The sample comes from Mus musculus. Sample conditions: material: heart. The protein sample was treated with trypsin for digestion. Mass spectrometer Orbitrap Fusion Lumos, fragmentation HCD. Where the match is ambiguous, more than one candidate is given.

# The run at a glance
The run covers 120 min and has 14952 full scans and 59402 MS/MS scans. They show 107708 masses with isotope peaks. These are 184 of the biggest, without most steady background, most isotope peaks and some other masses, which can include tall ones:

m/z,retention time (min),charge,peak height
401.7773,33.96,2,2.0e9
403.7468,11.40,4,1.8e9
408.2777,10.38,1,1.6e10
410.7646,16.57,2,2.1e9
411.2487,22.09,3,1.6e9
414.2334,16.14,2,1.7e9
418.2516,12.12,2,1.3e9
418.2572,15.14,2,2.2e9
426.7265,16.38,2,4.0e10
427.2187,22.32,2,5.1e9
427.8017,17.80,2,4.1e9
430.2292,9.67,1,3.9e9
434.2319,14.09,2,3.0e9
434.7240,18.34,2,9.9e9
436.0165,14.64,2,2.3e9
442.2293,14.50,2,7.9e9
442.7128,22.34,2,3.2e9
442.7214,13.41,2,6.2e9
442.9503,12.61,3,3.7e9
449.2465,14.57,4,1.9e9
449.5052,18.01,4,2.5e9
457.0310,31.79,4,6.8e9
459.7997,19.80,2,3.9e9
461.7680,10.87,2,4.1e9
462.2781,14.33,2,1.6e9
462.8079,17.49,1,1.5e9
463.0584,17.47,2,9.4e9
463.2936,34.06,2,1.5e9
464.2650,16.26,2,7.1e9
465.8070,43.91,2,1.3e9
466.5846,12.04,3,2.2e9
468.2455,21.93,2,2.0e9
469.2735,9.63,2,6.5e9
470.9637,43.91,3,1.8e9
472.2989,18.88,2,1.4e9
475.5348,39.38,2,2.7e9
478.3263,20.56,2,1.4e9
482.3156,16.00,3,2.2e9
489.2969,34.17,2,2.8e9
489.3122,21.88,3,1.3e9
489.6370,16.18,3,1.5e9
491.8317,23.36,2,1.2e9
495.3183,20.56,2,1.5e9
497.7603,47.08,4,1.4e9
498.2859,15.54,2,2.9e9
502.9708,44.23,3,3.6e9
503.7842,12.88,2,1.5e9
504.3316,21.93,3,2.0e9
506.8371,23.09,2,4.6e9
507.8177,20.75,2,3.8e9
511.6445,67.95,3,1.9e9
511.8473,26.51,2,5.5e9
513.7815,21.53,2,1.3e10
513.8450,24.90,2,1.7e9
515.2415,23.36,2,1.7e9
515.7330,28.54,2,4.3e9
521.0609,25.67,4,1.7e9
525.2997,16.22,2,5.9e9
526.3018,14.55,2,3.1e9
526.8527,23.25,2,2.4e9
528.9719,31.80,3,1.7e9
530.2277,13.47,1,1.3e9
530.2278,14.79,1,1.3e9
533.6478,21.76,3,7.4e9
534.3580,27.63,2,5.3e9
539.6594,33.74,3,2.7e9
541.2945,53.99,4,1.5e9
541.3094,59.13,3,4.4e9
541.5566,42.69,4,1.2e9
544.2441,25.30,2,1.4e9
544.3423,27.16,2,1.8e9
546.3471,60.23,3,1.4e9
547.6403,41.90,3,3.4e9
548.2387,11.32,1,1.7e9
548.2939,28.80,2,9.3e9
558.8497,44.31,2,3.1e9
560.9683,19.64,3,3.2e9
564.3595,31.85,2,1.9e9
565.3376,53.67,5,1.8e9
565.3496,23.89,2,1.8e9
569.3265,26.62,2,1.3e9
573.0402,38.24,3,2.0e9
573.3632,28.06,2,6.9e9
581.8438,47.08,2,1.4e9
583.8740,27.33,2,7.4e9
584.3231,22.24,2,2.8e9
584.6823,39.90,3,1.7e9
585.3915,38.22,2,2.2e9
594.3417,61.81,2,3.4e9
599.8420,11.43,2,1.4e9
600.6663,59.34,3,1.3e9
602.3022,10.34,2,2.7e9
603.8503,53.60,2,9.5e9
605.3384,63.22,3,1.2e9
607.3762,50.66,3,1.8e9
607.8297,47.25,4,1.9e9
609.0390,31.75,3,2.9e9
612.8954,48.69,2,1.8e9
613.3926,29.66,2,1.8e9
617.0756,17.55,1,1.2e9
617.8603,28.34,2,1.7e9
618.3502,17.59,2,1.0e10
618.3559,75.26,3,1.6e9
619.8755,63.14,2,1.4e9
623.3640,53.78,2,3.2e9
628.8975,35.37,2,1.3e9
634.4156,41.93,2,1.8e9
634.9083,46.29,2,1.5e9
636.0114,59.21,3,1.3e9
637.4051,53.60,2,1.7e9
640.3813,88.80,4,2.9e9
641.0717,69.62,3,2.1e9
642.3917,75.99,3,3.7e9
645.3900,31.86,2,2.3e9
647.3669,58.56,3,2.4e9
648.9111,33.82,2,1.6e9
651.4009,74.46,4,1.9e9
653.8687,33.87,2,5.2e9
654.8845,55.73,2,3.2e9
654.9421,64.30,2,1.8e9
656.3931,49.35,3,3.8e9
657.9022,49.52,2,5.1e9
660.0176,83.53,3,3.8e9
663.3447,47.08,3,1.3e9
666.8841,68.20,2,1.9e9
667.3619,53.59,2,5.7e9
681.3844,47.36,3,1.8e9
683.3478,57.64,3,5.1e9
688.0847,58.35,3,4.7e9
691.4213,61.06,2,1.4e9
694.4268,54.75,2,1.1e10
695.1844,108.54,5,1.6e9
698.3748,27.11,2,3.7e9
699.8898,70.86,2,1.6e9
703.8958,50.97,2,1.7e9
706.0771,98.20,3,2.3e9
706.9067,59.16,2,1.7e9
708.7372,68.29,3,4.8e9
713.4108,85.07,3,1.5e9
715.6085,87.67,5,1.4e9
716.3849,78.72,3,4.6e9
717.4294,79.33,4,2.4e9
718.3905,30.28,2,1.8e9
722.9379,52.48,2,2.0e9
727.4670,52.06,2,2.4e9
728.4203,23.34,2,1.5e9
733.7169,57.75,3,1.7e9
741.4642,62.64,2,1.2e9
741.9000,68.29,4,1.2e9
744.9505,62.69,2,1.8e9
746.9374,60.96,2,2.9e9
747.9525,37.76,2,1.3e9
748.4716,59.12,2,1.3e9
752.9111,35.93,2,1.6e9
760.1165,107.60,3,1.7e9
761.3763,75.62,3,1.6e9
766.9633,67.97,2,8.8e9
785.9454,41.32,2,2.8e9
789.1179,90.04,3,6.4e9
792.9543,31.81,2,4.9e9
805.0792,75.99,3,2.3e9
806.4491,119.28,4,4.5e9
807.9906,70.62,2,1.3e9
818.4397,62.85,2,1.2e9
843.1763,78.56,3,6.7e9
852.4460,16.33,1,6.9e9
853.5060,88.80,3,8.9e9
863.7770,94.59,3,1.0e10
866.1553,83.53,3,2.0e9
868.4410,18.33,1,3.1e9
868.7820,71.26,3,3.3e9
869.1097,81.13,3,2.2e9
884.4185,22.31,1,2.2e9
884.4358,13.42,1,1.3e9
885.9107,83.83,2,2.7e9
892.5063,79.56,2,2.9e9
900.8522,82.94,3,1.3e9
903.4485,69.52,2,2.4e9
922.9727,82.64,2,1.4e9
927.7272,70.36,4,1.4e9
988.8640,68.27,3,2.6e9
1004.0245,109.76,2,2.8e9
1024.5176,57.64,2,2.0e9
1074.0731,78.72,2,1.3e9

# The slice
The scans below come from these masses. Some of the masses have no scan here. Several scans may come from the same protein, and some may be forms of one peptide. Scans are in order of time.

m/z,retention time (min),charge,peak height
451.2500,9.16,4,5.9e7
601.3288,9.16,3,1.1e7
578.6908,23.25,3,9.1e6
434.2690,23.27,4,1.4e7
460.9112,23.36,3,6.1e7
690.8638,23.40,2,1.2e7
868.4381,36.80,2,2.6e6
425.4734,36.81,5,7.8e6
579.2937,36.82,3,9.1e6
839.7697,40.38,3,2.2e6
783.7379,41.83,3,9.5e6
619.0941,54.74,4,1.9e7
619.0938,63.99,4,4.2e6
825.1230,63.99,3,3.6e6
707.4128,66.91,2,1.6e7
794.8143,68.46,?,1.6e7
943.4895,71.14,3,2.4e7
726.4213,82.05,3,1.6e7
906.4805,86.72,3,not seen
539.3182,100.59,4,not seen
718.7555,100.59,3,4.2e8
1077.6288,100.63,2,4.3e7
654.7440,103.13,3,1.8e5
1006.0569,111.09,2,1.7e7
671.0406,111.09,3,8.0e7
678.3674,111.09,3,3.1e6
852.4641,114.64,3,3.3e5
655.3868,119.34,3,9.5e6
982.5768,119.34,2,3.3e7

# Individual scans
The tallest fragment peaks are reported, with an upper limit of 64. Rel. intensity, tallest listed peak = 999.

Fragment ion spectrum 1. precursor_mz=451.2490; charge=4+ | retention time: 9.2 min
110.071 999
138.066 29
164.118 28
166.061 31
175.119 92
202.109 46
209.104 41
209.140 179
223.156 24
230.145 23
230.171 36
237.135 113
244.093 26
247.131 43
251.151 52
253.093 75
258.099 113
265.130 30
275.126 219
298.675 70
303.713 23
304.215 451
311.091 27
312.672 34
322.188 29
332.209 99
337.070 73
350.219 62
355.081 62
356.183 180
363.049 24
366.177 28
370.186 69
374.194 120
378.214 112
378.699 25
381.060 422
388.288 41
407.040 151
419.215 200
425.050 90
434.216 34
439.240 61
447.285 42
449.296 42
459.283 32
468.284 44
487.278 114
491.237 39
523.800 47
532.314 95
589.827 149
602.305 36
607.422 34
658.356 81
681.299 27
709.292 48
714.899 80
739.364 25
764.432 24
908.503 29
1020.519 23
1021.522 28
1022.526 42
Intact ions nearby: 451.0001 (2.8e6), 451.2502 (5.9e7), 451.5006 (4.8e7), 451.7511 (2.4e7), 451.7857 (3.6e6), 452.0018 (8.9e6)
Interpreted peaks:
* 110.071 = immonium H
* 138.066 = b2^2
* 175.119 = y1
* 209.140 = internal HV-28
* 223.156 = internal LH-28
* 237.135 = internal HV
* 244.093 = internal DQ
* 251.151 = internal LH
* 253.093 = internal HD
* 275.126 = b2
* 304.215 = y2^2
* 312.672 = b5^2
* 350.219 = internal HVL
* 356.183 = b3-18
* 366.177 = internal LHD
* 370.186 = b6^2
* 374.194 = b3
* 434.216 = b7^2
* 439.240 = y8^3
* 459.283 = y5-18^2
* 468.284 = y5^2
* 487.278 = b4
* 491.237 = b8^2
* 523.800 = y6-17^2
* 532.314 = y6^2
* 589.827 = y7^2
* 607.422 = y2
* 658.356 = y8^2
* 714.899 = y9^2
* 739.364 = b6
* 764.432 = y10^2
Best match: HHVLHDQNVDK[+304.2071]R
Confidence in the match: 99%
Close rivals: none found

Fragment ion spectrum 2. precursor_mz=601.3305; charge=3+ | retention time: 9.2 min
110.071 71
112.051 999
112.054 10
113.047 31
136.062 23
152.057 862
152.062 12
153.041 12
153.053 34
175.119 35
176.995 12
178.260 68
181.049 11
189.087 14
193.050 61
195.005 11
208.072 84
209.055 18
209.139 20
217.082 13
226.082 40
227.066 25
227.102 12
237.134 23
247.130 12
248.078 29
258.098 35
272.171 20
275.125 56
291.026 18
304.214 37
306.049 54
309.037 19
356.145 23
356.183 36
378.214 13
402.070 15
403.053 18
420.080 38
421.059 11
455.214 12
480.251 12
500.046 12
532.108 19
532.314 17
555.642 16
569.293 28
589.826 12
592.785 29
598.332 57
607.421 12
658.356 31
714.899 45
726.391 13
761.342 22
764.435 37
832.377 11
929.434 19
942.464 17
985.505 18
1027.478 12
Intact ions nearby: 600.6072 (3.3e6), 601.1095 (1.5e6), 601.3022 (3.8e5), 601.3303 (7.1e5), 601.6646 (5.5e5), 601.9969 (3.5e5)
The same neutral mass as scan 1, in a different charge state and at about the same time. Recurring here: that scan's y1, y2, y2^2, y6^2, y7^2, y8^2, y9^2 and y10^2.
Interpreted peaks:
* 110.071 = immonium H
* 175.119 = y1
* 247.130 = a2
* 275.125 = b2
* 304.214 = y2^2
* 356.183 = b3-18
* 532.314 = y6^2
* 555.642 = y11^3
* 589.826 = y7^2
* 607.421 = y2
* 658.356 = y8^2
* 714.899 = y9^2
* 764.435 = y10^2
Best match: HHVLHDQNVDK[+304.2071]R
Confidence in the match: 90%
Close rivals: none found

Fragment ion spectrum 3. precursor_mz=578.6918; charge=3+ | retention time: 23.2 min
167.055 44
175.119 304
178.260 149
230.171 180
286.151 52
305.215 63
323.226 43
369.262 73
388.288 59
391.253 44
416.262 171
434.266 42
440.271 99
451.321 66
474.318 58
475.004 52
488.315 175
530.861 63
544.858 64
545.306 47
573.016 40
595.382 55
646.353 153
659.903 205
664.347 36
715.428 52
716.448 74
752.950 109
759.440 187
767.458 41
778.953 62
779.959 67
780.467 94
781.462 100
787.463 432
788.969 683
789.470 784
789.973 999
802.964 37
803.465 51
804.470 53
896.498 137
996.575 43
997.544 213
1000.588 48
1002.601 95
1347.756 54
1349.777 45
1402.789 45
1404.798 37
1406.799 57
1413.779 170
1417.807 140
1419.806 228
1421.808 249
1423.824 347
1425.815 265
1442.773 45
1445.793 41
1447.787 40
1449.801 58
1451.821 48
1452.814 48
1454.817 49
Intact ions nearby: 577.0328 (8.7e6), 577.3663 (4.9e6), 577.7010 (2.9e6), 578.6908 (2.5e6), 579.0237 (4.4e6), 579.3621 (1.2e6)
Interpreted peaks:
* 175.119 = y1
* 286.151 = y2-17
* 305.215 = whole tag
* 369.262 = b1^2
* 416.262 = y3
* 488.315 = b3^2
* 544.858 = b4^2
* 545.306 = y4
* 573.016 = precursor-17^3
* 595.382 = b5^2
* 646.353 = y5
* 659.903 = b6^2
* 716.448 = b7^2
* 759.440 = y6
* 896.498 = y7
* 997.544 = y8
Best match: [+304.2071]-K[+304.2071]THLTELQR
Confidence in the match: 99%
Close rivals: none found

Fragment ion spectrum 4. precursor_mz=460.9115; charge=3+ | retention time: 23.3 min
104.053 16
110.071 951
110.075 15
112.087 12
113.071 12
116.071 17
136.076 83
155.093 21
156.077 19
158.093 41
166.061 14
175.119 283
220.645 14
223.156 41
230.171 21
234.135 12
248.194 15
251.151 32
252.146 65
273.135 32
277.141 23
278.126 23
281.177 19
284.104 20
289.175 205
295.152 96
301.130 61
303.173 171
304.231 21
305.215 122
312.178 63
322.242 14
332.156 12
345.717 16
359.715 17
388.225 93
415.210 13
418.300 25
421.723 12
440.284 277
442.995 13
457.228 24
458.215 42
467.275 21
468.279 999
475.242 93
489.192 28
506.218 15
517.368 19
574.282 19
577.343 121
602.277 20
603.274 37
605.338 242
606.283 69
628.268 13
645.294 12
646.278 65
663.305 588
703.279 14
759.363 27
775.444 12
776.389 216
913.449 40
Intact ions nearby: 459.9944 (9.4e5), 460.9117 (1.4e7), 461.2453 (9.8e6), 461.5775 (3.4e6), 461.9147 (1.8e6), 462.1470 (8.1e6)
Interpreted peaks:
* 104.053 = immonium M
* 110.071 = immonium H
* 112.087 = immonium R-17
* 136.076 = immonium Y
* 158.093 = y1-17
* 175.119 = y1
* 223.156 = internal HL-28
* 251.151 = internal HL
* 273.135 = internal YH-28
* 295.152 = y2-17
* 301.130 = internal YH
* 303.173 = b2^2
* 305.215 = whole tag
* 312.178 = y2
* 332.156 = y5^2
* 359.715 = b3^2
* 388.225 = b4^2
* 440.284 = a1
* 457.228 = y7^2
* 458.215 = y3-17
* 468.279 = b1
* 475.242 = y3
* 489.192 = internal GMYH
* 577.343 = a2
* 605.338 = b2
* 606.283 = y4
* 646.278 = y5-17
* 663.305 = y5
* 759.363 = y6-17
* 775.444 = b4
* 776.389 = y6
* 913.449 = y7
Best match: [+304.2071]-YHLGMYHR
Confidence in the match: 99%
Close rivals: none found

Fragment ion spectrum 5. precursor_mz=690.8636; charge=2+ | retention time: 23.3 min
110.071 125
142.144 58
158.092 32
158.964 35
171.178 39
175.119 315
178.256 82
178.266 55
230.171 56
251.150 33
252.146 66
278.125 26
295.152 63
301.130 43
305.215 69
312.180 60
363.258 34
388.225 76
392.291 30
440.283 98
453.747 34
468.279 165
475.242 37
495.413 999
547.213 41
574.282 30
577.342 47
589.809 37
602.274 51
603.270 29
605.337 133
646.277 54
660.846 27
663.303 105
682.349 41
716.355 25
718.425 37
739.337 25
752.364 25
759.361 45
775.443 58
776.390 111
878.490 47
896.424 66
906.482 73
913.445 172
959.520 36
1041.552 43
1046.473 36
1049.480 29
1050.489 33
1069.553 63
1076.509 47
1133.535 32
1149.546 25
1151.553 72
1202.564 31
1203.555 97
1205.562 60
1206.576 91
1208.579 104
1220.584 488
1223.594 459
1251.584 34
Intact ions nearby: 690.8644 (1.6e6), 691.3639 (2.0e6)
Same neutral mass as scan 4, in a different charge state and at about the same time. Recurring here: that scan's b4, b4^2, y1, y2, y3, y5, y6 and y7.
Interpreted peaks:
* 110.071 = immonium H
* 158.092 = y1-17
* 175.119 = y1
* 295.152 = y2-17
* 305.215 = whole tag
* 312.180 = y2
* 388.225 = b4^2
* 440.283 = a1
* 453.747 = b5^2
* 468.279 = b1
* 475.242 = y3
* 577.342 = a2
* 605.337 = b2
* 646.277 = y5-17
* 663.303 = y5
* 682.349 = precursor-17^2
* 718.425 = b3
* 759.361 = y6-17
* 775.443 = b4
* 776.390 = y6
* 878.490 = a5
* 896.424 = y7-17
* 906.482 = b5
* 913.445 = y7
* 1041.552 = a6
* 1069.553 = b6
Best match: [+304.2071]-YHLGMYHR
Confidence in the match: 99%
Close rivals: none found

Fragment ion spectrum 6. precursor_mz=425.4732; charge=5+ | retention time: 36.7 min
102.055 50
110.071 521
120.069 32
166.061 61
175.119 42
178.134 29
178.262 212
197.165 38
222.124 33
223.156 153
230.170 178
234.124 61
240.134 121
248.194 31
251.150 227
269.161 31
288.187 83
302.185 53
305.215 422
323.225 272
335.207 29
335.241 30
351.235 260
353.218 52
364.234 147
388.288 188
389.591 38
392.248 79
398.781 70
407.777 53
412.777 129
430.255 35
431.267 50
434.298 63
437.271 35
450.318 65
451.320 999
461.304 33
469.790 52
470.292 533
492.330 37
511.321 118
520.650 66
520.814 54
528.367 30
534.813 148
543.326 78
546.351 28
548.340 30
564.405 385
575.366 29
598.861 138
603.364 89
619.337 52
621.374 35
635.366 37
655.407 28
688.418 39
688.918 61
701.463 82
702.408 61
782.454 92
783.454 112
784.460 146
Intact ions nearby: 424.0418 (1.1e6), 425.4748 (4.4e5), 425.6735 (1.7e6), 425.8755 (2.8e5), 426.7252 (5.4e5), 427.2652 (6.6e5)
Interpreted peaks:
* 102.055 = immonium E
* 110.071 = immonium H
* 305.215 = whole tag
* 351.235 = y3^2
* 364.234 = internal ILH
* 407.777 = y4^2
* 434.298 = y1-17
* 437.271 = b6^3
* 451.320 = y1
* 520.650 = b8^3
* 564.405 = y2
* 598.861 = b5^2
* 635.366 = b3
* 655.407 = b6^2
* 701.463 = y3
Best match: SK[+304.2071]DEK[+304.2071]ILHIK[+304.2071]
Confidence in the match: 99%
Close rivals: none found

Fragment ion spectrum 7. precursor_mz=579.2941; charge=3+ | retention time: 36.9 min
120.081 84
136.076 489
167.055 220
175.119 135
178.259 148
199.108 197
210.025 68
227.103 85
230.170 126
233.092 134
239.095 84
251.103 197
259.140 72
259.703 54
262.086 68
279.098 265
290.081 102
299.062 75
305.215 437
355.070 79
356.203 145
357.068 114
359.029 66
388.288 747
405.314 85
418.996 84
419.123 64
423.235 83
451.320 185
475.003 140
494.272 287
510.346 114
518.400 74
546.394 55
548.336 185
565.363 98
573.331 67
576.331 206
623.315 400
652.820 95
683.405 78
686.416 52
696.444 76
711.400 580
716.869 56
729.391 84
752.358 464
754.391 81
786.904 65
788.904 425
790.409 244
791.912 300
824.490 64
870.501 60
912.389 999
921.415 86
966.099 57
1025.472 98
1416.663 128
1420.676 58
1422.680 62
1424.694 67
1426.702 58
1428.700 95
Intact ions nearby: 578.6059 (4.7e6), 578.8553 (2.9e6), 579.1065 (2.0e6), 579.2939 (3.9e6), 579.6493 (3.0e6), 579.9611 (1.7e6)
Interpreted peaks:
* 120.081 = immonium F
* 136.076 = immonium Y
* 175.119 = y1
* 251.103 = a2
* 259.140 = y2-17
* 262.086 = internal C[+57.0215]E-28
* 279.098 = b2
* 290.081 = internal C[+57.0215]E
* 305.215 = whole tag
* 356.203 = b3^2
* 419.123 = internal C[+57.0215]EE
* 423.235 = y3
* 494.272 = y4
* 518.400 = internal K[+304.2071]I-28
* 546.394 = internal K[+304.2071]I
* 548.336 = internal DK[+304.2071]
* 623.315 = y5
* 683.405 = a3
* 711.400 = b3
* 729.391 = y9^2
* 752.358 = y6
* 786.904 = y10^2
* 824.490 = b4
* 912.389 = y7
* 1025.472 = y8
Best match: YDK[+304.2071]IC[+57.0215]EEAFTR
Confidence in the match: 99%
Close rivals: none found

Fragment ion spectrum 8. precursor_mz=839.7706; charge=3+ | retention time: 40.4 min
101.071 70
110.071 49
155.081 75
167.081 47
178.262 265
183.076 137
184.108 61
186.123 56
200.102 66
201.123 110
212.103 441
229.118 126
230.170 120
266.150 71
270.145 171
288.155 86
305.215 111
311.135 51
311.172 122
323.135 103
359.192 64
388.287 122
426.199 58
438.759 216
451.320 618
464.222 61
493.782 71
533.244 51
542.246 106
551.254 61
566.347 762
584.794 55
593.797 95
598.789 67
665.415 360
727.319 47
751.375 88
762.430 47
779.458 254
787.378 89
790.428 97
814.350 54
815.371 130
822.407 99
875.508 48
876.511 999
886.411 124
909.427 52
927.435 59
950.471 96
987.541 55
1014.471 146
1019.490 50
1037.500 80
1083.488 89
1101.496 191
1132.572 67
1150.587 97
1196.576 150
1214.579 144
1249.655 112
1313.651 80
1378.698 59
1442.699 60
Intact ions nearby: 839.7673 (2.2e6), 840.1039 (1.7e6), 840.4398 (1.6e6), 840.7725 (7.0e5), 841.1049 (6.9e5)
Interpreted peaks:
* 101.071 = immonium Q
* 110.071 = immonium H
* 184.108 = internal PN-28
* 200.102 = internal AQ
* 201.123 = internal SL
* 212.103 = internal PN
* 229.118 = internal VE
* 270.145 = b3-18
* 288.155 = b3
* 305.215 = whole tag
* 311.172 = internal PNV
* 359.192 = b4
* 426.199 = internal EAQP
* 438.759 = y5^2
* 451.320 = y1
* 493.782 = y6-18^2
* 542.246 = b11-18^2
* 551.254 = b11^2
* 566.347 = y2
* 598.789 = b12-18^2
* 665.415 = y3
* 751.375 = b8-64
* 762.430 = y4-17
* 779.458 = y4
* 787.378 = a8
* 815.371 = b8
* 822.407 = b9-64
* 876.511 = y5
* 886.411 = b9
* 950.471 = b10-64
* 987.541 = y6-17
* 1014.471 = b10
* 1037.500 = b11-64
* 1083.488 = b11-18
* 1101.496 = b11
* 1150.587 = b12-64
* 1196.576 = b12-18
* 1214.579 = b12
* 1249.655 = b13-64
* 1313.651 = b13
* 1378.698 = b14-64
* 1442.699 = b14
Best match: SSLATM[+15.9949]AHAQSLVEAQPNVDK[+304.2071]
Confidence in the match: 85%
Close rivals: SSLATMAH[+15.9949]AQSLVEAQPNVDK[+304.2071], probability 15%
The peaks do not settle the modification site.

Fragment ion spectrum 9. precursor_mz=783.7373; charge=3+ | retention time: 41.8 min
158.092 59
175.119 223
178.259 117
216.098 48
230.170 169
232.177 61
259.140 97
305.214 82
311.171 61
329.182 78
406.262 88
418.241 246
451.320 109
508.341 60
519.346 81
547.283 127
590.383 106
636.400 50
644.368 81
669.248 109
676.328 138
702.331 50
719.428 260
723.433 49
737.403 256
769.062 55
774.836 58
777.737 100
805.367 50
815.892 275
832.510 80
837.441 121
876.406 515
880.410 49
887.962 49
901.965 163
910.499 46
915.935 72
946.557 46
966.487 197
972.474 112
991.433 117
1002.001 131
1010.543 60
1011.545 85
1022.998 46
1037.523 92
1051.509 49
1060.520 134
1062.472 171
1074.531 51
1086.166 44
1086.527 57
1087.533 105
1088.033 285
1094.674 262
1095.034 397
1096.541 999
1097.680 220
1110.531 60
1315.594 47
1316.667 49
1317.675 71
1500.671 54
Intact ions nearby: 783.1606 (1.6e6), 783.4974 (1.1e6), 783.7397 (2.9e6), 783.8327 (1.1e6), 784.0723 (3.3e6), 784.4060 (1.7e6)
Interpreted peaks:
* 158.092 = y1-17
* 175.119 = y1
* 259.140 = y2-17
* 305.214 = whole tag
* 406.262 = b1
* 418.241 = y4
* 519.346 = b2
* 547.283 = y5
* 590.383 = b3
* 644.368 = b9^2
* 676.328 = y6
* 702.331 = y13^2
* 719.428 = b4
* 737.403 = b11^2
* 777.737 = precursor-18^3
* 805.367 = y7
* 815.892 = y15^2
* 832.510 = b5
* 837.441 = b13^2
* 876.406 = y8
* 880.410 = y16^2
* 901.965 = b14^2
* 915.935 = y17^2
* 946.557 = b6
* 966.487 = b15^2
* 972.474 = y18^2
* 991.433 = y9
* 1002.001 = b16^2
* 1037.523 = b17^2
* 1062.472 = y10
* 1315.594 = y12-17
* 1500.671 = y14-17
Best match: [+304.2071]-TLAEINANRADAEEEAATR
Confidence in the match: 99%
Close rivals: none found

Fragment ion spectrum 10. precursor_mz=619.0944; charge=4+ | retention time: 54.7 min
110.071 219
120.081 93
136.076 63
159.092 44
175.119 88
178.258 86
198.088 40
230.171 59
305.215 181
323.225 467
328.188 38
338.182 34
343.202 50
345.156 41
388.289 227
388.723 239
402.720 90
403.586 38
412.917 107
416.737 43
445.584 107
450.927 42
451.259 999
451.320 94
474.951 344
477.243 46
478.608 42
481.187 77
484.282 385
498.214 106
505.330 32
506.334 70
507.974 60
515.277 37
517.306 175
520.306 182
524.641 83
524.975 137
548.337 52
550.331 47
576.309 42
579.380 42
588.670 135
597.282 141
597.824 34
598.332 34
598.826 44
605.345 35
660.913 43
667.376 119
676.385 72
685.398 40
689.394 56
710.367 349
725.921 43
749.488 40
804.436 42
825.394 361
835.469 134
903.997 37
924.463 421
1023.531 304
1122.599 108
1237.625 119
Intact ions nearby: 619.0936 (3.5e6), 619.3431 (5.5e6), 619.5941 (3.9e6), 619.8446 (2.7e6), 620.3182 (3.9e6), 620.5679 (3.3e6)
Interpreted peaks:
* 110.071 = immonium H
* 120.081 = immonium F
* 136.076 = immonium Y
* 175.119 = y1
* 305.215 = whole tag
* 328.188 = internal VDL
* 338.182 = y2
* 402.720 = b4^2
* 412.917 = b5^3
* 451.259 = b6^3
* 481.187 = y3-17
* 484.282 = b7^3
* 498.214 = y3
* 517.306 = b8^3
* 520.306 = b2
* 548.337 = internal K[+304.2071]D
* 550.331 = b9^3
* 588.670 = b10^3
* 597.282 = y4
* 667.376 = b3
* 676.385 = b6^2
* 685.398 = internal HK[+304.2071]D
* 710.367 = y5
* 725.921 = b7^2
* 804.436 = b4
* 825.394 = y6
* 835.469 = y11^2
* 903.997 = y12^2
* 924.463 = y7
* 1023.531 = y8
* 1122.599 = y9
* 1237.625 = y10
Best match: [+304.2071]-NTFHK[+304.2071]DVVVDLVC[+57.0215]YR
Confidence in the match: 99%
Close rivals: none found

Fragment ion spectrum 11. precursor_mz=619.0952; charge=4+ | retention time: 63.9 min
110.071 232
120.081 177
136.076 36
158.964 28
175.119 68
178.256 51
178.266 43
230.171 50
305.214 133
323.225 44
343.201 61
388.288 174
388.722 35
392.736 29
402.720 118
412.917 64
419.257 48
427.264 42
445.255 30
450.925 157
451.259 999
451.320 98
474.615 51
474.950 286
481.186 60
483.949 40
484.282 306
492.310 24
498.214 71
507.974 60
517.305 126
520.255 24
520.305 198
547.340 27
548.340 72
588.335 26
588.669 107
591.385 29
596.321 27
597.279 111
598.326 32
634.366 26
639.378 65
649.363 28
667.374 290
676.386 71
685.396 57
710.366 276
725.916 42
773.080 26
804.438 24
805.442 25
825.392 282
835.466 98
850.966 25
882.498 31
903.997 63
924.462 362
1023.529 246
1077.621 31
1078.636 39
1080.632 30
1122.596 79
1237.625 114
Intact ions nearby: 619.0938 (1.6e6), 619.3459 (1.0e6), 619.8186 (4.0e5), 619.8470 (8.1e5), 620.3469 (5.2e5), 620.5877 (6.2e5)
The same precursor as scan 10, but 9 min later. Recurring here: scan 10's y5, y6, y7, y8, y9, y10, y11^2 and y12^2.
Interpreted peaks:
* 110.071 = immonium H
* 120.081 = immonium F
* 136.076 = immonium Y
* 175.119 = y1
* 305.214 = whole tag
* 402.720 = b4^2
* 412.917 = b5^3
* 419.257 = b1
* 451.259 = b6^3
* 481.186 = y3-17
* 484.282 = b7^3
* 492.310 = a2
* 498.214 = y3
* 517.305 = b8^3
* 520.305 = b2
* 548.340 = internal K[+304.2071]D
* 588.669 = b10^3
* 597.279 = y4
* 639.378 = a3
* 649.363 = b3-18
* 667.374 = b3
* 676.386 = b6^2
* 685.396 = internal HK[+304.2071]D
* 710.366 = y5
* 725.916 = b7^2
* 804.438 = b4
* 805.442 = b4 M+1
* 825.392 = y6
* 835.466 = y11^2
* 882.498 = b10^2
* 903.997 = y12^2
* 924.462 = y7
* 1023.529 = y8
* 1122.596 = y9
* 1237.625 = y10
Best match: [+304.2071]-NTFHK[+304.2071]DVVVDLVC[+57.0215]YR
Confidence in the match: 99%
Close rivals: none found

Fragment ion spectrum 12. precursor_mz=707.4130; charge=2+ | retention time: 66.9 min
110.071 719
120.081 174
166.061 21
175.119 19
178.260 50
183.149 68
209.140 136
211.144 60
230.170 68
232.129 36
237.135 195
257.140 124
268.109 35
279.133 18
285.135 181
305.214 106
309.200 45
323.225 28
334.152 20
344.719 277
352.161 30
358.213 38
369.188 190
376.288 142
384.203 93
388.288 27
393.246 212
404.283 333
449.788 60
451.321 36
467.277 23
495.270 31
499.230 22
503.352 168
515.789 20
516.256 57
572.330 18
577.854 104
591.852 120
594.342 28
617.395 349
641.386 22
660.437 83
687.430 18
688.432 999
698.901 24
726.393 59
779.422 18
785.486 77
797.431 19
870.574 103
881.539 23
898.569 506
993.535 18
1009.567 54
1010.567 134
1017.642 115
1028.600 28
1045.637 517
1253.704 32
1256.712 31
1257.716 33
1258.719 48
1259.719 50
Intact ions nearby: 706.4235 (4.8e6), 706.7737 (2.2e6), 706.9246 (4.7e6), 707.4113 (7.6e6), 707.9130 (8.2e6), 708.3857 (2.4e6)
Interpreted peaks:
* 110.071 = immonium H
* 120.081 = immonium F
* 183.149 = internal PI-28
* 209.140 = internal HV-28
* 211.144 = internal PI
* 232.129 = y2
* 237.135 = internal HV
* 257.140 = internal FH-28
* 285.135 = internal FH
* 305.214 = whole tag
* 352.161 = y3-17
* 358.213 = internal PIF
* 369.188 = y3
* 376.288 = a1
* 384.203 = internal FHV
* 404.283 = b1
* 495.270 = internal PIFH
* 499.230 = y4-17
* 503.352 = b2
* 516.256 = y4
* 591.852 = b8^2
* 594.342 = internal PIFHV
* 617.395 = b3
* 641.386 = b9^2
* 660.437 = a4
* 688.432 = b4
* 698.901 = precursor-17^2
* 726.393 = y6
* 785.486 = b5
* 797.431 = y7
* 870.574 = a6
* 881.539 = b6-17
* 898.569 = b6
* 1017.642 = a7
* 1045.637 = b7
Best match: [+304.2071]-VVNAPIFHVN
Confidence in the match: 99%
Close rivals: none found

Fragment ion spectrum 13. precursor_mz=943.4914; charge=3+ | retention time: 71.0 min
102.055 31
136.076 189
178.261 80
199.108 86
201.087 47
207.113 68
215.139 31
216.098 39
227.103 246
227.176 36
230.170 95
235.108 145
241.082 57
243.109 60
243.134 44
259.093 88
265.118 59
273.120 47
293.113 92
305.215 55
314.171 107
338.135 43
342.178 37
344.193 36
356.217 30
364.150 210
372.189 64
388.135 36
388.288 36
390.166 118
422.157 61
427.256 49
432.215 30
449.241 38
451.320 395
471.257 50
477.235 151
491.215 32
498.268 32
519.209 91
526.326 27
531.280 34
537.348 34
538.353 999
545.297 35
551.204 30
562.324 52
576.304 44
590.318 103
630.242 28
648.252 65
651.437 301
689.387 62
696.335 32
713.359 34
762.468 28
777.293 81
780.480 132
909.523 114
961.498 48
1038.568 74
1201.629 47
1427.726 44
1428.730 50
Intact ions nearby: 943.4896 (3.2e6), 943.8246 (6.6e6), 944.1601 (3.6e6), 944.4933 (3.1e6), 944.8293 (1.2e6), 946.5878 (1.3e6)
Interpreted peaks:
* 102.055 = immonium E
* 136.076 = immonium Y
* 199.108 = internal PE-28
* 201.087 = internal AE
* 207.113 = a2
* 215.139 = internal EL-28
* 216.098 = internal SQ
* 227.103 = internal PE
* 227.176 = internal LL
* 235.108 = b2
* 241.082 = internal EE-18
* 243.109 = internal NQ
* 243.134 = internal EL
* 259.093 = internal EE
* 265.118 = internal EY-28
* 273.120 = internal SQG
* 293.113 = internal EY
* 305.215 = whole tag
* 314.171 = internal AEL
* 342.178 = internal VNQ
* 356.217 = internal ELL
* 364.150 = b3
* 372.189 = internal VSQG
* 388.135 = internal EEE
* 390.166 = internal PEY
* 422.157 = internal EYE
* 427.256 = internal AELL
* 449.241 = a4
* 451.320 = y1
* 477.235 = b4
* 519.209 = internal PEYE
* 538.353 = y2
* 562.324 = a5
* 590.318 = b5
* 648.252 = internal PEYEE
* 651.437 = y3
* 689.387 = b6
* 762.468 = y4-18
* 777.293 = internal PEYEEE
* 780.480 = y4
* 909.523 = y5
* 961.498 = b9
* 1038.568 = y6
* 1201.629 = y7
* 1427.726 = y9
* 1428.730 = y9 M+1
Best match: YAELLVSQGVVNQPEYEEEISK[+304.2071]
Confidence in the match: 99%
Close rivals: none found

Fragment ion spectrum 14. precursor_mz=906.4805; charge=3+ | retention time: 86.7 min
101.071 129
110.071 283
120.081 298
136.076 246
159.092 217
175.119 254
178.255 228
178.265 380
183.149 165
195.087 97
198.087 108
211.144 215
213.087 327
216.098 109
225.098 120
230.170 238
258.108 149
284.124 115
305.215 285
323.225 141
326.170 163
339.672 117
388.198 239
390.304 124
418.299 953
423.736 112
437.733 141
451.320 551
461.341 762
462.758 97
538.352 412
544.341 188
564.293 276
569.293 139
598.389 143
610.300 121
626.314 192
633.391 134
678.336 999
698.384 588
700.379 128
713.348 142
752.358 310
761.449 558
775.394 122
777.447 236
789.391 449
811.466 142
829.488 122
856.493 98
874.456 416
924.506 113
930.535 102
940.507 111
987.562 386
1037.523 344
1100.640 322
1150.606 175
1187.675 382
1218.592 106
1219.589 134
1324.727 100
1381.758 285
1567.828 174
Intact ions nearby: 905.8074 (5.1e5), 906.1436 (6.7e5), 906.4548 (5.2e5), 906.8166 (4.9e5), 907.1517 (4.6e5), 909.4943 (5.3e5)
Interpreted peaks:
* 110.071 = immonium H
* 136.076 = immonium Y
* 159.092 = immonium W
* 175.119 = y1
* 198.087 = internal GTG-18
* 216.098 = internal GTG
* 305.215 = whole tag
* 564.293 = b3
* 678.336 = b4
* 775.394 = b5
* 829.488 = y8
* 874.456 = b6
* 930.535 = y9
* 987.562 = y10
* 1037.523 = b7
* 1100.640 = y11
* 1150.606 = b8
* 1187.675 = y12
* 1324.727 = y13
* 1381.758 = y14
* 1567.828 = y15
Best match: [+304.2071]-SGDNPVYIWGHSLGTGVATNLVR
Confidence in the match: 99%
Close rivals: none found

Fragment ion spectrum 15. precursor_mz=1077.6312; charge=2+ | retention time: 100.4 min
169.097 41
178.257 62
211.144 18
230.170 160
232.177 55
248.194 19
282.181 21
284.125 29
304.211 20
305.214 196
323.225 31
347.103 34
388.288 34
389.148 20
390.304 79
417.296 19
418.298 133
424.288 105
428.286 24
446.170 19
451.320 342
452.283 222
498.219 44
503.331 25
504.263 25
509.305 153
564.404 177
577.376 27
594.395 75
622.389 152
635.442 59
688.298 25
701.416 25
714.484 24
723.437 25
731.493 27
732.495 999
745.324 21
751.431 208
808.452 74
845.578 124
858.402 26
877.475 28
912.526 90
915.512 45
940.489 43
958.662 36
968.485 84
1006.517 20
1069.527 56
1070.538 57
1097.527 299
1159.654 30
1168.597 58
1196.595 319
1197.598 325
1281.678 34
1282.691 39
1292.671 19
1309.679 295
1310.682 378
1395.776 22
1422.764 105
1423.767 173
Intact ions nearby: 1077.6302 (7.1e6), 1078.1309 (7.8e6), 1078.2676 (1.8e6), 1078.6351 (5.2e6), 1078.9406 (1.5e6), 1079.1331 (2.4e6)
Interpreted peaks:
* 169.097 = internal PA
* 211.144 = internal IP
* 282.181 = internal IPA
* 305.214 = whole tag
* 347.103 = internal EGC[+57.0215]
* 389.148 = internal C[+57.0215]EV
* 424.288 = a1
* 446.170 = internal GC[+57.0215]EV
* 451.320 = y1
* 452.283 = b1
* 509.305 = b2
* 564.404 = y2
* 594.395 = a3
* 622.389 = b3
* 635.442 = y3
* 714.484 = y4-18
* 723.437 = a4
* 732.495 = y4
* 751.431 = b4
* 808.452 = b5
* 845.578 = y5
* 940.489 = a6
* 958.662 = y6
* 968.485 = b6
* 1069.527 = a7
* 1070.538 = a7 M+1
* 1097.527 = b7
* 1168.597 = a8
* 1196.595 = b8
* 1197.598 = b8 M+1
* 1281.678 = a9
* 1282.691 = a9 M+1
* 1309.679 = b9
* 1310.682 = b9 M+1
* 1422.764 = b10
* 1423.767 = b10 M+1
Best match: [+304.2071]-FGLEGC[+57.0215]EVLIPALK[+304.2071]
Confidence in the match: 99%
Close rivals: none found

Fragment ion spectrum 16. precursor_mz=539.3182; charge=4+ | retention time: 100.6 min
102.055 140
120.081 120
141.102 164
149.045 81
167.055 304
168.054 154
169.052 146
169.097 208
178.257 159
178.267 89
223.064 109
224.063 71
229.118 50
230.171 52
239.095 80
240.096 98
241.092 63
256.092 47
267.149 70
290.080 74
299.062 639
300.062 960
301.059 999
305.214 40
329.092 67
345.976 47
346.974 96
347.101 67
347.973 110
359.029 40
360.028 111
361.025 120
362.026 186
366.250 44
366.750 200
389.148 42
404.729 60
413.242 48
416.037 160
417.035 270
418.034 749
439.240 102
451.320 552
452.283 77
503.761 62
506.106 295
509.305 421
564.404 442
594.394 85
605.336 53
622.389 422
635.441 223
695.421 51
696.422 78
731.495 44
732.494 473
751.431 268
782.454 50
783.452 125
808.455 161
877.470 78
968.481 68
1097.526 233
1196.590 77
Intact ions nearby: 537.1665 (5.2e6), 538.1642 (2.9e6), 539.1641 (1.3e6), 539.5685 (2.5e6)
Same neutral mass as scan 15, at another charge and at about the same time. Shared peaks include that scan's b5, b6, b7, b8, y1, y2, y3 and y4.
Interpreted peaks:
* 102.055 = immonium E
* 120.081 = immonium F
* 305.214 = whole tag
* 329.092 = internal EGC[+57.0215]-18
* 347.101 = internal EGC[+57.0215]
* 366.750 = y4^2
* 389.148 = internal C[+57.0215]EV
* 451.320 = y1
* 452.283 = b1
* 509.305 = b2
* 564.404 = y2
* 594.394 = a3
* 622.389 = b3
* 635.441 = y3
* 732.494 = y4
* 751.431 = b4
* 808.455 = b5
* 968.481 = b6
* 1097.526 = b7
* 1196.590 = b8
Best match: [+304.2071]-FGLEGC[+57.0215]EVLIPALK[+304.2071]
Confidence in the match: 99%
Close rivals: none found

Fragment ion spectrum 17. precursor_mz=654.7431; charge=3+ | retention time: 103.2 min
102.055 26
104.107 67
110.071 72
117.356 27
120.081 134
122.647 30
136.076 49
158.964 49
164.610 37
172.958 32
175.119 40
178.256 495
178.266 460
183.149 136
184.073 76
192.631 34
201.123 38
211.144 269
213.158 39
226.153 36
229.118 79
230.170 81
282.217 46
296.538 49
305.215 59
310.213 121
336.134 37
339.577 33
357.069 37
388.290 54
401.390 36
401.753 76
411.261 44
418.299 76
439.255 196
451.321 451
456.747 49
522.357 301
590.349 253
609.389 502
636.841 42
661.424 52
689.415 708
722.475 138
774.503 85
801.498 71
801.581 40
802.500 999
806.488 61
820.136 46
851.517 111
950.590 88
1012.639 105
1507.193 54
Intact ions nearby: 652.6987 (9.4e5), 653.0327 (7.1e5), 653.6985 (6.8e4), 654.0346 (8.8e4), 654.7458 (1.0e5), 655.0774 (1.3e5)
Interpreted peaks:
* 102.055 = immonium E
* 183.149 = internal IP-28
* 201.123 = internal LS
* 211.144 = internal IP
* 229.118 = internal VE
* 305.215 = whole tag
* 310.213 = internal VIP
* 439.255 = internal PLVE
* 451.321 = y1
* 522.357 = y2
* 590.349 = b3
* 609.389 = y3
* 661.424 = a4
* 689.415 = b4
* 722.475 = y4
* 774.503 = a5
* 802.500 = b5
* 851.517 = y5
* 950.590 = y6
* 1012.639 = b7
Best match: [+304.2071]-DGLVIPLVELSAK[+304.2071]
Confidence in the match: 99%
Close rivals: none found

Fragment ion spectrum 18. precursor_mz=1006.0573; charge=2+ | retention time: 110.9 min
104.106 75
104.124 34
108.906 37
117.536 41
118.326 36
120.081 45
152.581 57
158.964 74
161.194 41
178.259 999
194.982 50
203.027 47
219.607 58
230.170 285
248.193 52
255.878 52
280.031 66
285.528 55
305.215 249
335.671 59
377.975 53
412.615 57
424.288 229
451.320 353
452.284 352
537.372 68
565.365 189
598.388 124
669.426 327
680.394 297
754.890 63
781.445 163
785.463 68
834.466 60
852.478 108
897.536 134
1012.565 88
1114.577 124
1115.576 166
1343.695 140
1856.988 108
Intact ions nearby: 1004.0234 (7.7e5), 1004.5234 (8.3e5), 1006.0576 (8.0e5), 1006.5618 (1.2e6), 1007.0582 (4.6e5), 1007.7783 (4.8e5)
Interpreted peaks:
* 120.081 = immonium F
* 305.215 = whole tag
* 424.288 = a1
* 451.320 = y1
* 452.284 = b1
* 537.372 = a2
* 565.365 = b2
* 598.388 = y2
* 669.426 = y3
* 680.394 = b3
* 781.445 = b4
* 834.466 = b5-18
* 852.478 = b5
* 897.536 = y5
* 1012.565 = y6
* 1114.577 = b7
* 1115.576 = b7 M+1
Best match: [+304.2071]-FLDTAFDLDAFK[+304.2071]
Confidence in the match: 99%
Close rivals: none found

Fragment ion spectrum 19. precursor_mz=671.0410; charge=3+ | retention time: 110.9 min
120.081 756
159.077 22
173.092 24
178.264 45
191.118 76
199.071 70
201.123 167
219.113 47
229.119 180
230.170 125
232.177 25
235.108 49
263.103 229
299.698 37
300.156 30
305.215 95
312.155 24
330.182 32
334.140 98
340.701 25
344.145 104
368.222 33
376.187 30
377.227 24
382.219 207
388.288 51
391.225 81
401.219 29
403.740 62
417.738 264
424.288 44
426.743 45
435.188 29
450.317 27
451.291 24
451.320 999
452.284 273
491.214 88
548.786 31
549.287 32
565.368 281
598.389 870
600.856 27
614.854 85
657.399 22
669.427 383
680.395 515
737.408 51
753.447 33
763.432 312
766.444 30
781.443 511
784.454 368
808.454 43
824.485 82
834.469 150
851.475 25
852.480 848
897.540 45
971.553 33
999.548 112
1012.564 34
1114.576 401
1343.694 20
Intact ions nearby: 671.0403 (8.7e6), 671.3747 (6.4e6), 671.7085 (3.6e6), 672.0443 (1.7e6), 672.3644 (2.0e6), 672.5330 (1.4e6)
Same neutral mass as scan 18, in a different charge state and at about the same time. The peaks in common include scan 18's b4, b5, b7, y1, y2, y3, y5 and y6.
Interpreted peaks:
* 120.081 = immonium F
* 173.092 = internal TA
* 191.118 = internal AF-28
* 201.123 = internal LD-28
* 219.113 = internal AF
* 229.119 = internal LD
* 235.108 = internal FD-28
* 263.103 = internal FD
* 299.698 = y2^2
* 300.156 = internal LDA
* 305.215 = whole tag
* 334.140 = internal AFD
* 344.145 = internal DLD
* 376.187 = internal FDL
* 424.288 = a1
* 435.188 = internal DTAF
* 451.320 = y1
* 452.284 = b1
* 491.214 = internal FDLD
* 565.368 = b2
* 598.389 = y2
* 669.427 = y3
* 680.395 = b3
* 753.447 = a4
* 763.432 = b4-18
* 766.444 = y4-18
* 781.443 = b4
* 784.454 = y4
* 824.485 = a5
* 834.469 = b5-18
* 852.480 = b5
* 897.540 = y5
* 971.553 = a6
* 999.548 = b6
* 1012.564 = y6
* 1114.576 = b7
Best match: [+304.2071]-FLDTAFDLDAFK[+304.2071]
Confidence in the match: 99%
Close rivals: none found

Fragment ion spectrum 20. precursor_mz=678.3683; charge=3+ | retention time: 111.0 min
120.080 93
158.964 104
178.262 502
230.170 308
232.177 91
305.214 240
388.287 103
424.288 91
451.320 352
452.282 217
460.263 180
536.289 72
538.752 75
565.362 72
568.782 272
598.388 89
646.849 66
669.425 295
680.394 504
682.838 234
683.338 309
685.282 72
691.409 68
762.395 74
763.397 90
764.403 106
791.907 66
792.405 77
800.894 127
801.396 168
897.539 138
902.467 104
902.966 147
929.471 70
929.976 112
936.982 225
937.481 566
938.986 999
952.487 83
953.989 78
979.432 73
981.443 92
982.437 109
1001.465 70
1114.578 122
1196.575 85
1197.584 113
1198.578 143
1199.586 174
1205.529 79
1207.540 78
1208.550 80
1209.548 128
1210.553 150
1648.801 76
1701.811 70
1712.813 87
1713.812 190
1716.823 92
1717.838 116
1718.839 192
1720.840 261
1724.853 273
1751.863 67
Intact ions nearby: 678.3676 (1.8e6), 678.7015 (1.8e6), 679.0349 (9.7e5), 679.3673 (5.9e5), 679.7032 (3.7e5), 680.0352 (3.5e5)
Relative to scan 19, the neutral mass is about 21.98 Da heavier. Shared peaks include that scan's b1, b2, b3, y1, y2, y3 and y5.
Interpreted peaks:
* 120.080 = immonium F
* 305.214 = whole tag
* 424.288 = a1
* 451.320 = y1
* 452.282 = b1
* 565.362 = b2
* 598.388 = y2
* 669.425 = y3
* 680.394 = b3
* 897.539 = y5
Best match: [+304.2071]-FLDTAFDLDAFK[+304.2071] and a sodium ion in place of a proton (+21.982 Da), position not fixed by the fragments
Confidence in the match: 90%
Close rivals: none found

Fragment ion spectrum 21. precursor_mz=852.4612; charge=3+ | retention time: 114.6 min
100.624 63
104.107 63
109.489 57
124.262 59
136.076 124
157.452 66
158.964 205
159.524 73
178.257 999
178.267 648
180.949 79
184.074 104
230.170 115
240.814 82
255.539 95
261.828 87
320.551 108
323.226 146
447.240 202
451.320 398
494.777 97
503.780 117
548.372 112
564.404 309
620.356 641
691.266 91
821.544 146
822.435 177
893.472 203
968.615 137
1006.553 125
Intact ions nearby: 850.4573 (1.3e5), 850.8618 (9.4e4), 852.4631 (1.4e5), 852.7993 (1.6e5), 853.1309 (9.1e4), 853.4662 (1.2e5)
Interpreted peaks:
* 136.076 = immonium Y
* 451.320 = y1
* 564.404 = y2
* 620.356 = b3
* 821.544 = y5
* 822.435 = b4
* 893.472 = b5
* 968.615 = y6
* 1006.553 = b6
Best match: [+304.2071]-TVDW[+15.9949]ALAEYM[+15.9949]AFGSLLK[+304.2071]
Confidence in the match: 90%
Close rivals: none found

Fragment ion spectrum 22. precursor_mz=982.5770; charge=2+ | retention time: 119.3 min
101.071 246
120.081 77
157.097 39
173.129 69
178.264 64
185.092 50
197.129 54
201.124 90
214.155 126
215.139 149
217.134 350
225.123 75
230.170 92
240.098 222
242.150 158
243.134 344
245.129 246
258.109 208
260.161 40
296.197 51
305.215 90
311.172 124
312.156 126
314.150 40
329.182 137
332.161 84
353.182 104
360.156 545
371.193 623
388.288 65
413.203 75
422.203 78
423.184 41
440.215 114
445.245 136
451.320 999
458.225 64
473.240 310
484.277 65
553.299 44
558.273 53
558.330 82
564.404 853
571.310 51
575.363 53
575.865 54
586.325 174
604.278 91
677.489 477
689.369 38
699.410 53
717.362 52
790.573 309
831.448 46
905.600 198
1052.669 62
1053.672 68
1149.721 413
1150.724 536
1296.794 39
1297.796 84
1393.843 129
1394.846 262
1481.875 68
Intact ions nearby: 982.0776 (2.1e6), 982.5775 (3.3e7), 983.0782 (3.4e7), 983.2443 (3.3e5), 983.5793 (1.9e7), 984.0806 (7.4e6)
Interpreted peaks:
* 101.071 = immonium Q
* 120.081 = immonium F
* 157.097 = internal SP-28
* 173.129 = internal LS-28
* 185.092 = internal SP
* 201.124 = internal LS
* 214.155 = internal QL-28
* 215.139 = a2
* 217.134 = internal PF-28
* 225.123 = b2-18
* 240.098 = internal EQ-18
* 242.150 = internal QL
* 243.134 = b2
* 245.129 = internal PF
* 258.109 = internal EQ
* 305.215 = whole tag
* 311.172 = internal QLS-18
* 314.150 = internal SPF-18
* 329.182 = internal QLS
* 332.161 = internal SPF
* 353.182 = b3-18
* 360.156 = internal PFD
* 371.193 = b3
* 445.245 = internal LSPF
* 451.320 = y1
* 458.225 = internal EQLS
* 473.240 = internal PFDL
* 484.277 = b4
* 553.299 = b5-18
* 564.404 = y2
* 571.310 = b5
* 575.363 = y7^2
* 575.865 = y7^2 M+1
* 586.325 = internal PFDLL
* 604.278 = internal PFPFD
* 677.489 = y3
* 699.410 = internal PFDLLL
* 717.362 = internal PFPFDL
* 790.573 = y4
* 905.600 = y5
* 1052.669 = y6
* 1053.672 = y6 M+1
* 1149.721 = y7
* 1150.724 = y7 M+1
* 1296.794 = y8
* 1393.843 = y9
Best match: IEQLSPFPFDLLLK[+304.2071]
Confidence in the match: 99%
Close rivals: none found

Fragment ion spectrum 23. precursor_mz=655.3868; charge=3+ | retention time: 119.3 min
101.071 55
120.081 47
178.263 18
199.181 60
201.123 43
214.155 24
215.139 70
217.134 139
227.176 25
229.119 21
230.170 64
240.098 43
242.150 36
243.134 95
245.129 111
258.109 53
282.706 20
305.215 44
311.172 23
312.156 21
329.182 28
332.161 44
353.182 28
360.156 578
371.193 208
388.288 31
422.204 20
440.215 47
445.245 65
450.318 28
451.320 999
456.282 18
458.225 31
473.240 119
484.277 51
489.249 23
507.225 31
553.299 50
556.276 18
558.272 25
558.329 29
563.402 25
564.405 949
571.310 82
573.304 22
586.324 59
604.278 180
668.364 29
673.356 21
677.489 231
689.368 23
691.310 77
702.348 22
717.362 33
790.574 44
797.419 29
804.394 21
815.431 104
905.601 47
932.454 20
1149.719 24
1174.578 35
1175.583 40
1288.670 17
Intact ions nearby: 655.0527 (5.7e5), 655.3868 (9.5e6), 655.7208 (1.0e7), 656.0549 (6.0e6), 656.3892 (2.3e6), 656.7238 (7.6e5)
The same neutral mass as scan 22, in a different charge state and at about the same time. Recurring here: scan 22's b4, b5, y1, y2, y3, y4, y5 and y7.
Interpreted peaks:
* 101.071 = immonium Q
* 120.081 = immonium F
* 199.181 = internal LL-28
* 201.123 = internal LS
* 214.155 = internal QL-28
* 215.139 = a2
* 217.134 = internal PF-28
* 227.176 = internal LL
* 229.119 = internal DL
* 240.098 = internal EQ-18
* 242.150 = internal QL
* 243.134 = b2
* 245.129 = internal PF
* 258.109 = internal EQ
* 282.706 = y2^2
* 305.215 = whole tag
* 311.172 = internal QLS-18
* 329.182 = internal QLS
* 332.161 = internal SPF
* 353.182 = b3-18
* 360.156 = internal PFD
* 371.193 = b3
* 445.245 = internal LSPF
* 451.320 = y1
* 456.282 = a4
* 458.225 = internal EQLS
* 473.240 = internal PFDL
* 484.277 = b4
* 489.249 = internal PFPF
* 507.225 = internal FPFD
* 553.299 = b5-18
* 564.405 = y2
* 571.310 = b5
* 586.324 = internal PFDLL
* 604.278 = internal PFPFD
* 668.364 = b6
* 677.489 = y3
* 717.362 = internal PFPFDL
* 790.574 = y4
* 797.419 = b7-18
* 815.431 = b7
* 905.601 = y5
* 1149.719 = y7
* 1174.578 = b10
* 1175.583 = b10 M+1
Best match: IEQLSPFPFDLLLK[+304.2071]
Confidence in the match: 99%
Close rivals: none found

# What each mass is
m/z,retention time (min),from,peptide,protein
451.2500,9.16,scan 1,HHVLHDQNVDK[+304.2071]R,Ogdh
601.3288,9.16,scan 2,HHVLHDQNVDK[+304.2071]R,Ogdh
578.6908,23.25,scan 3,[+304.2071]-K[+304.2071]THLTELQR,Ogdh
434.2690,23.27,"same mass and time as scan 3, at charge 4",[+304.2071]-K[+304.2071]THLTELQR,Ogdh
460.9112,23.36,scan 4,[+304.2071]-YHLGMYHR,Ogdh
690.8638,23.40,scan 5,[+304.2071]-YHLGMYHR,Ogdh
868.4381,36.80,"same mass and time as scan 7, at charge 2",YDK[+304.2071]IC[+57.0215]EEAFTR,Ogdh
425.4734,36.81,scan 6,SK[+304.2071]DEK[+304.2071]ILHIK[+304.2071],Ogdh
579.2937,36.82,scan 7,YDK[+304.2071]IC[+57.0215]EEAFTR,Ogdh
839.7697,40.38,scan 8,SSLATM[+15.9949]AHAQSLVEAQPNVDK[+304.2071] (site uncertain),Ogdh
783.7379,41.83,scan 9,[+304.2071]-TLAEINANRADAEEEAATR,Dync1i2
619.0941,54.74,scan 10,[+304.2071]-NTFHK[+304.2071]DVVVDLVC[+57.0215]YR,Ogdh
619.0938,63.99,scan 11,[+304.2071]-NTFHK[+304.2071]DVVVDLVC[+57.0215]YR,Ogdh
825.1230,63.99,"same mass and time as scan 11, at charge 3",[+304.2071]-NTFHK[+304.2071]DVVVDLVC[+57.0215]YR,Ogdh
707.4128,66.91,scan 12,[+304.2071]-VVNAPIFHVN,Ogdh
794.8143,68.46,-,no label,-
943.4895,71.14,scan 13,YAELLVSQGVVNQPEYEEEISK[+304.2071],Ogdh
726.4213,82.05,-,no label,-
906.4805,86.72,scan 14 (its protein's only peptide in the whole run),[+304.2071]-SGDNPVYIWGHSLGTGVATNLVR,Abhd12 (rests on one peptide)
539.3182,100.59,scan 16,[+304.2071]-FGLEGC[+57.0215]EVLIPALK[+304.2071],Ogdh
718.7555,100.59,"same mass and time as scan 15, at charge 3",[+304.2071]-FGLEGC[+57.0215]EVLIPALK[+304.2071],Ogdh
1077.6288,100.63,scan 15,[+304.2071]-FGLEGC[+57.0215]EVLIPALK[+304.2071],Ogdh
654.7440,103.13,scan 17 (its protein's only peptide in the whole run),[+304.2071]-DGLVIPLVELSAK[+304.2071],Zswim8 (rests on one peptide)
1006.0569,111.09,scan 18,[+304.2071]-FLDTAFDLDAFK[+304.2071],Ogdh
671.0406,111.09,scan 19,[+304.2071]-FLDTAFDLDAFK[+304.2071],Ogdh
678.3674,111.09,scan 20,[+304.2071]-FLDTAFDLDAFK[+304.2071] with a sodium ion in place of a proton (+21.982 Da) (unlocalised),Ogdh
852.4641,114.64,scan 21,[+304.2071]-TVDW[+15.9949]ALAEYM[+15.9949]AFGSLLK[+304.2071],Ogdh
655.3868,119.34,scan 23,IEQLSPFPFDLLLK[+304.2071],Ogdh
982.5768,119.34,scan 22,IEQLSPFPFDLLLK[+304.2071],Ogdh

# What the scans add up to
- Scans 1, 2, 3, 4, 5, 6, 7, 8, 10, 11, 12, 13, 15, 16, 18, 19, 20, 21, 22 and 23: 13 peptides of 2-oxoglutarate dehydrogenase complex component E1 (Ogdh, Q60597). These scans cover residues 102-122, 278-291, 349-356, 467-476, 495-509, 540-582, 650-666, 687-698, 930-943 and 1000-1020 of its 1023 residues.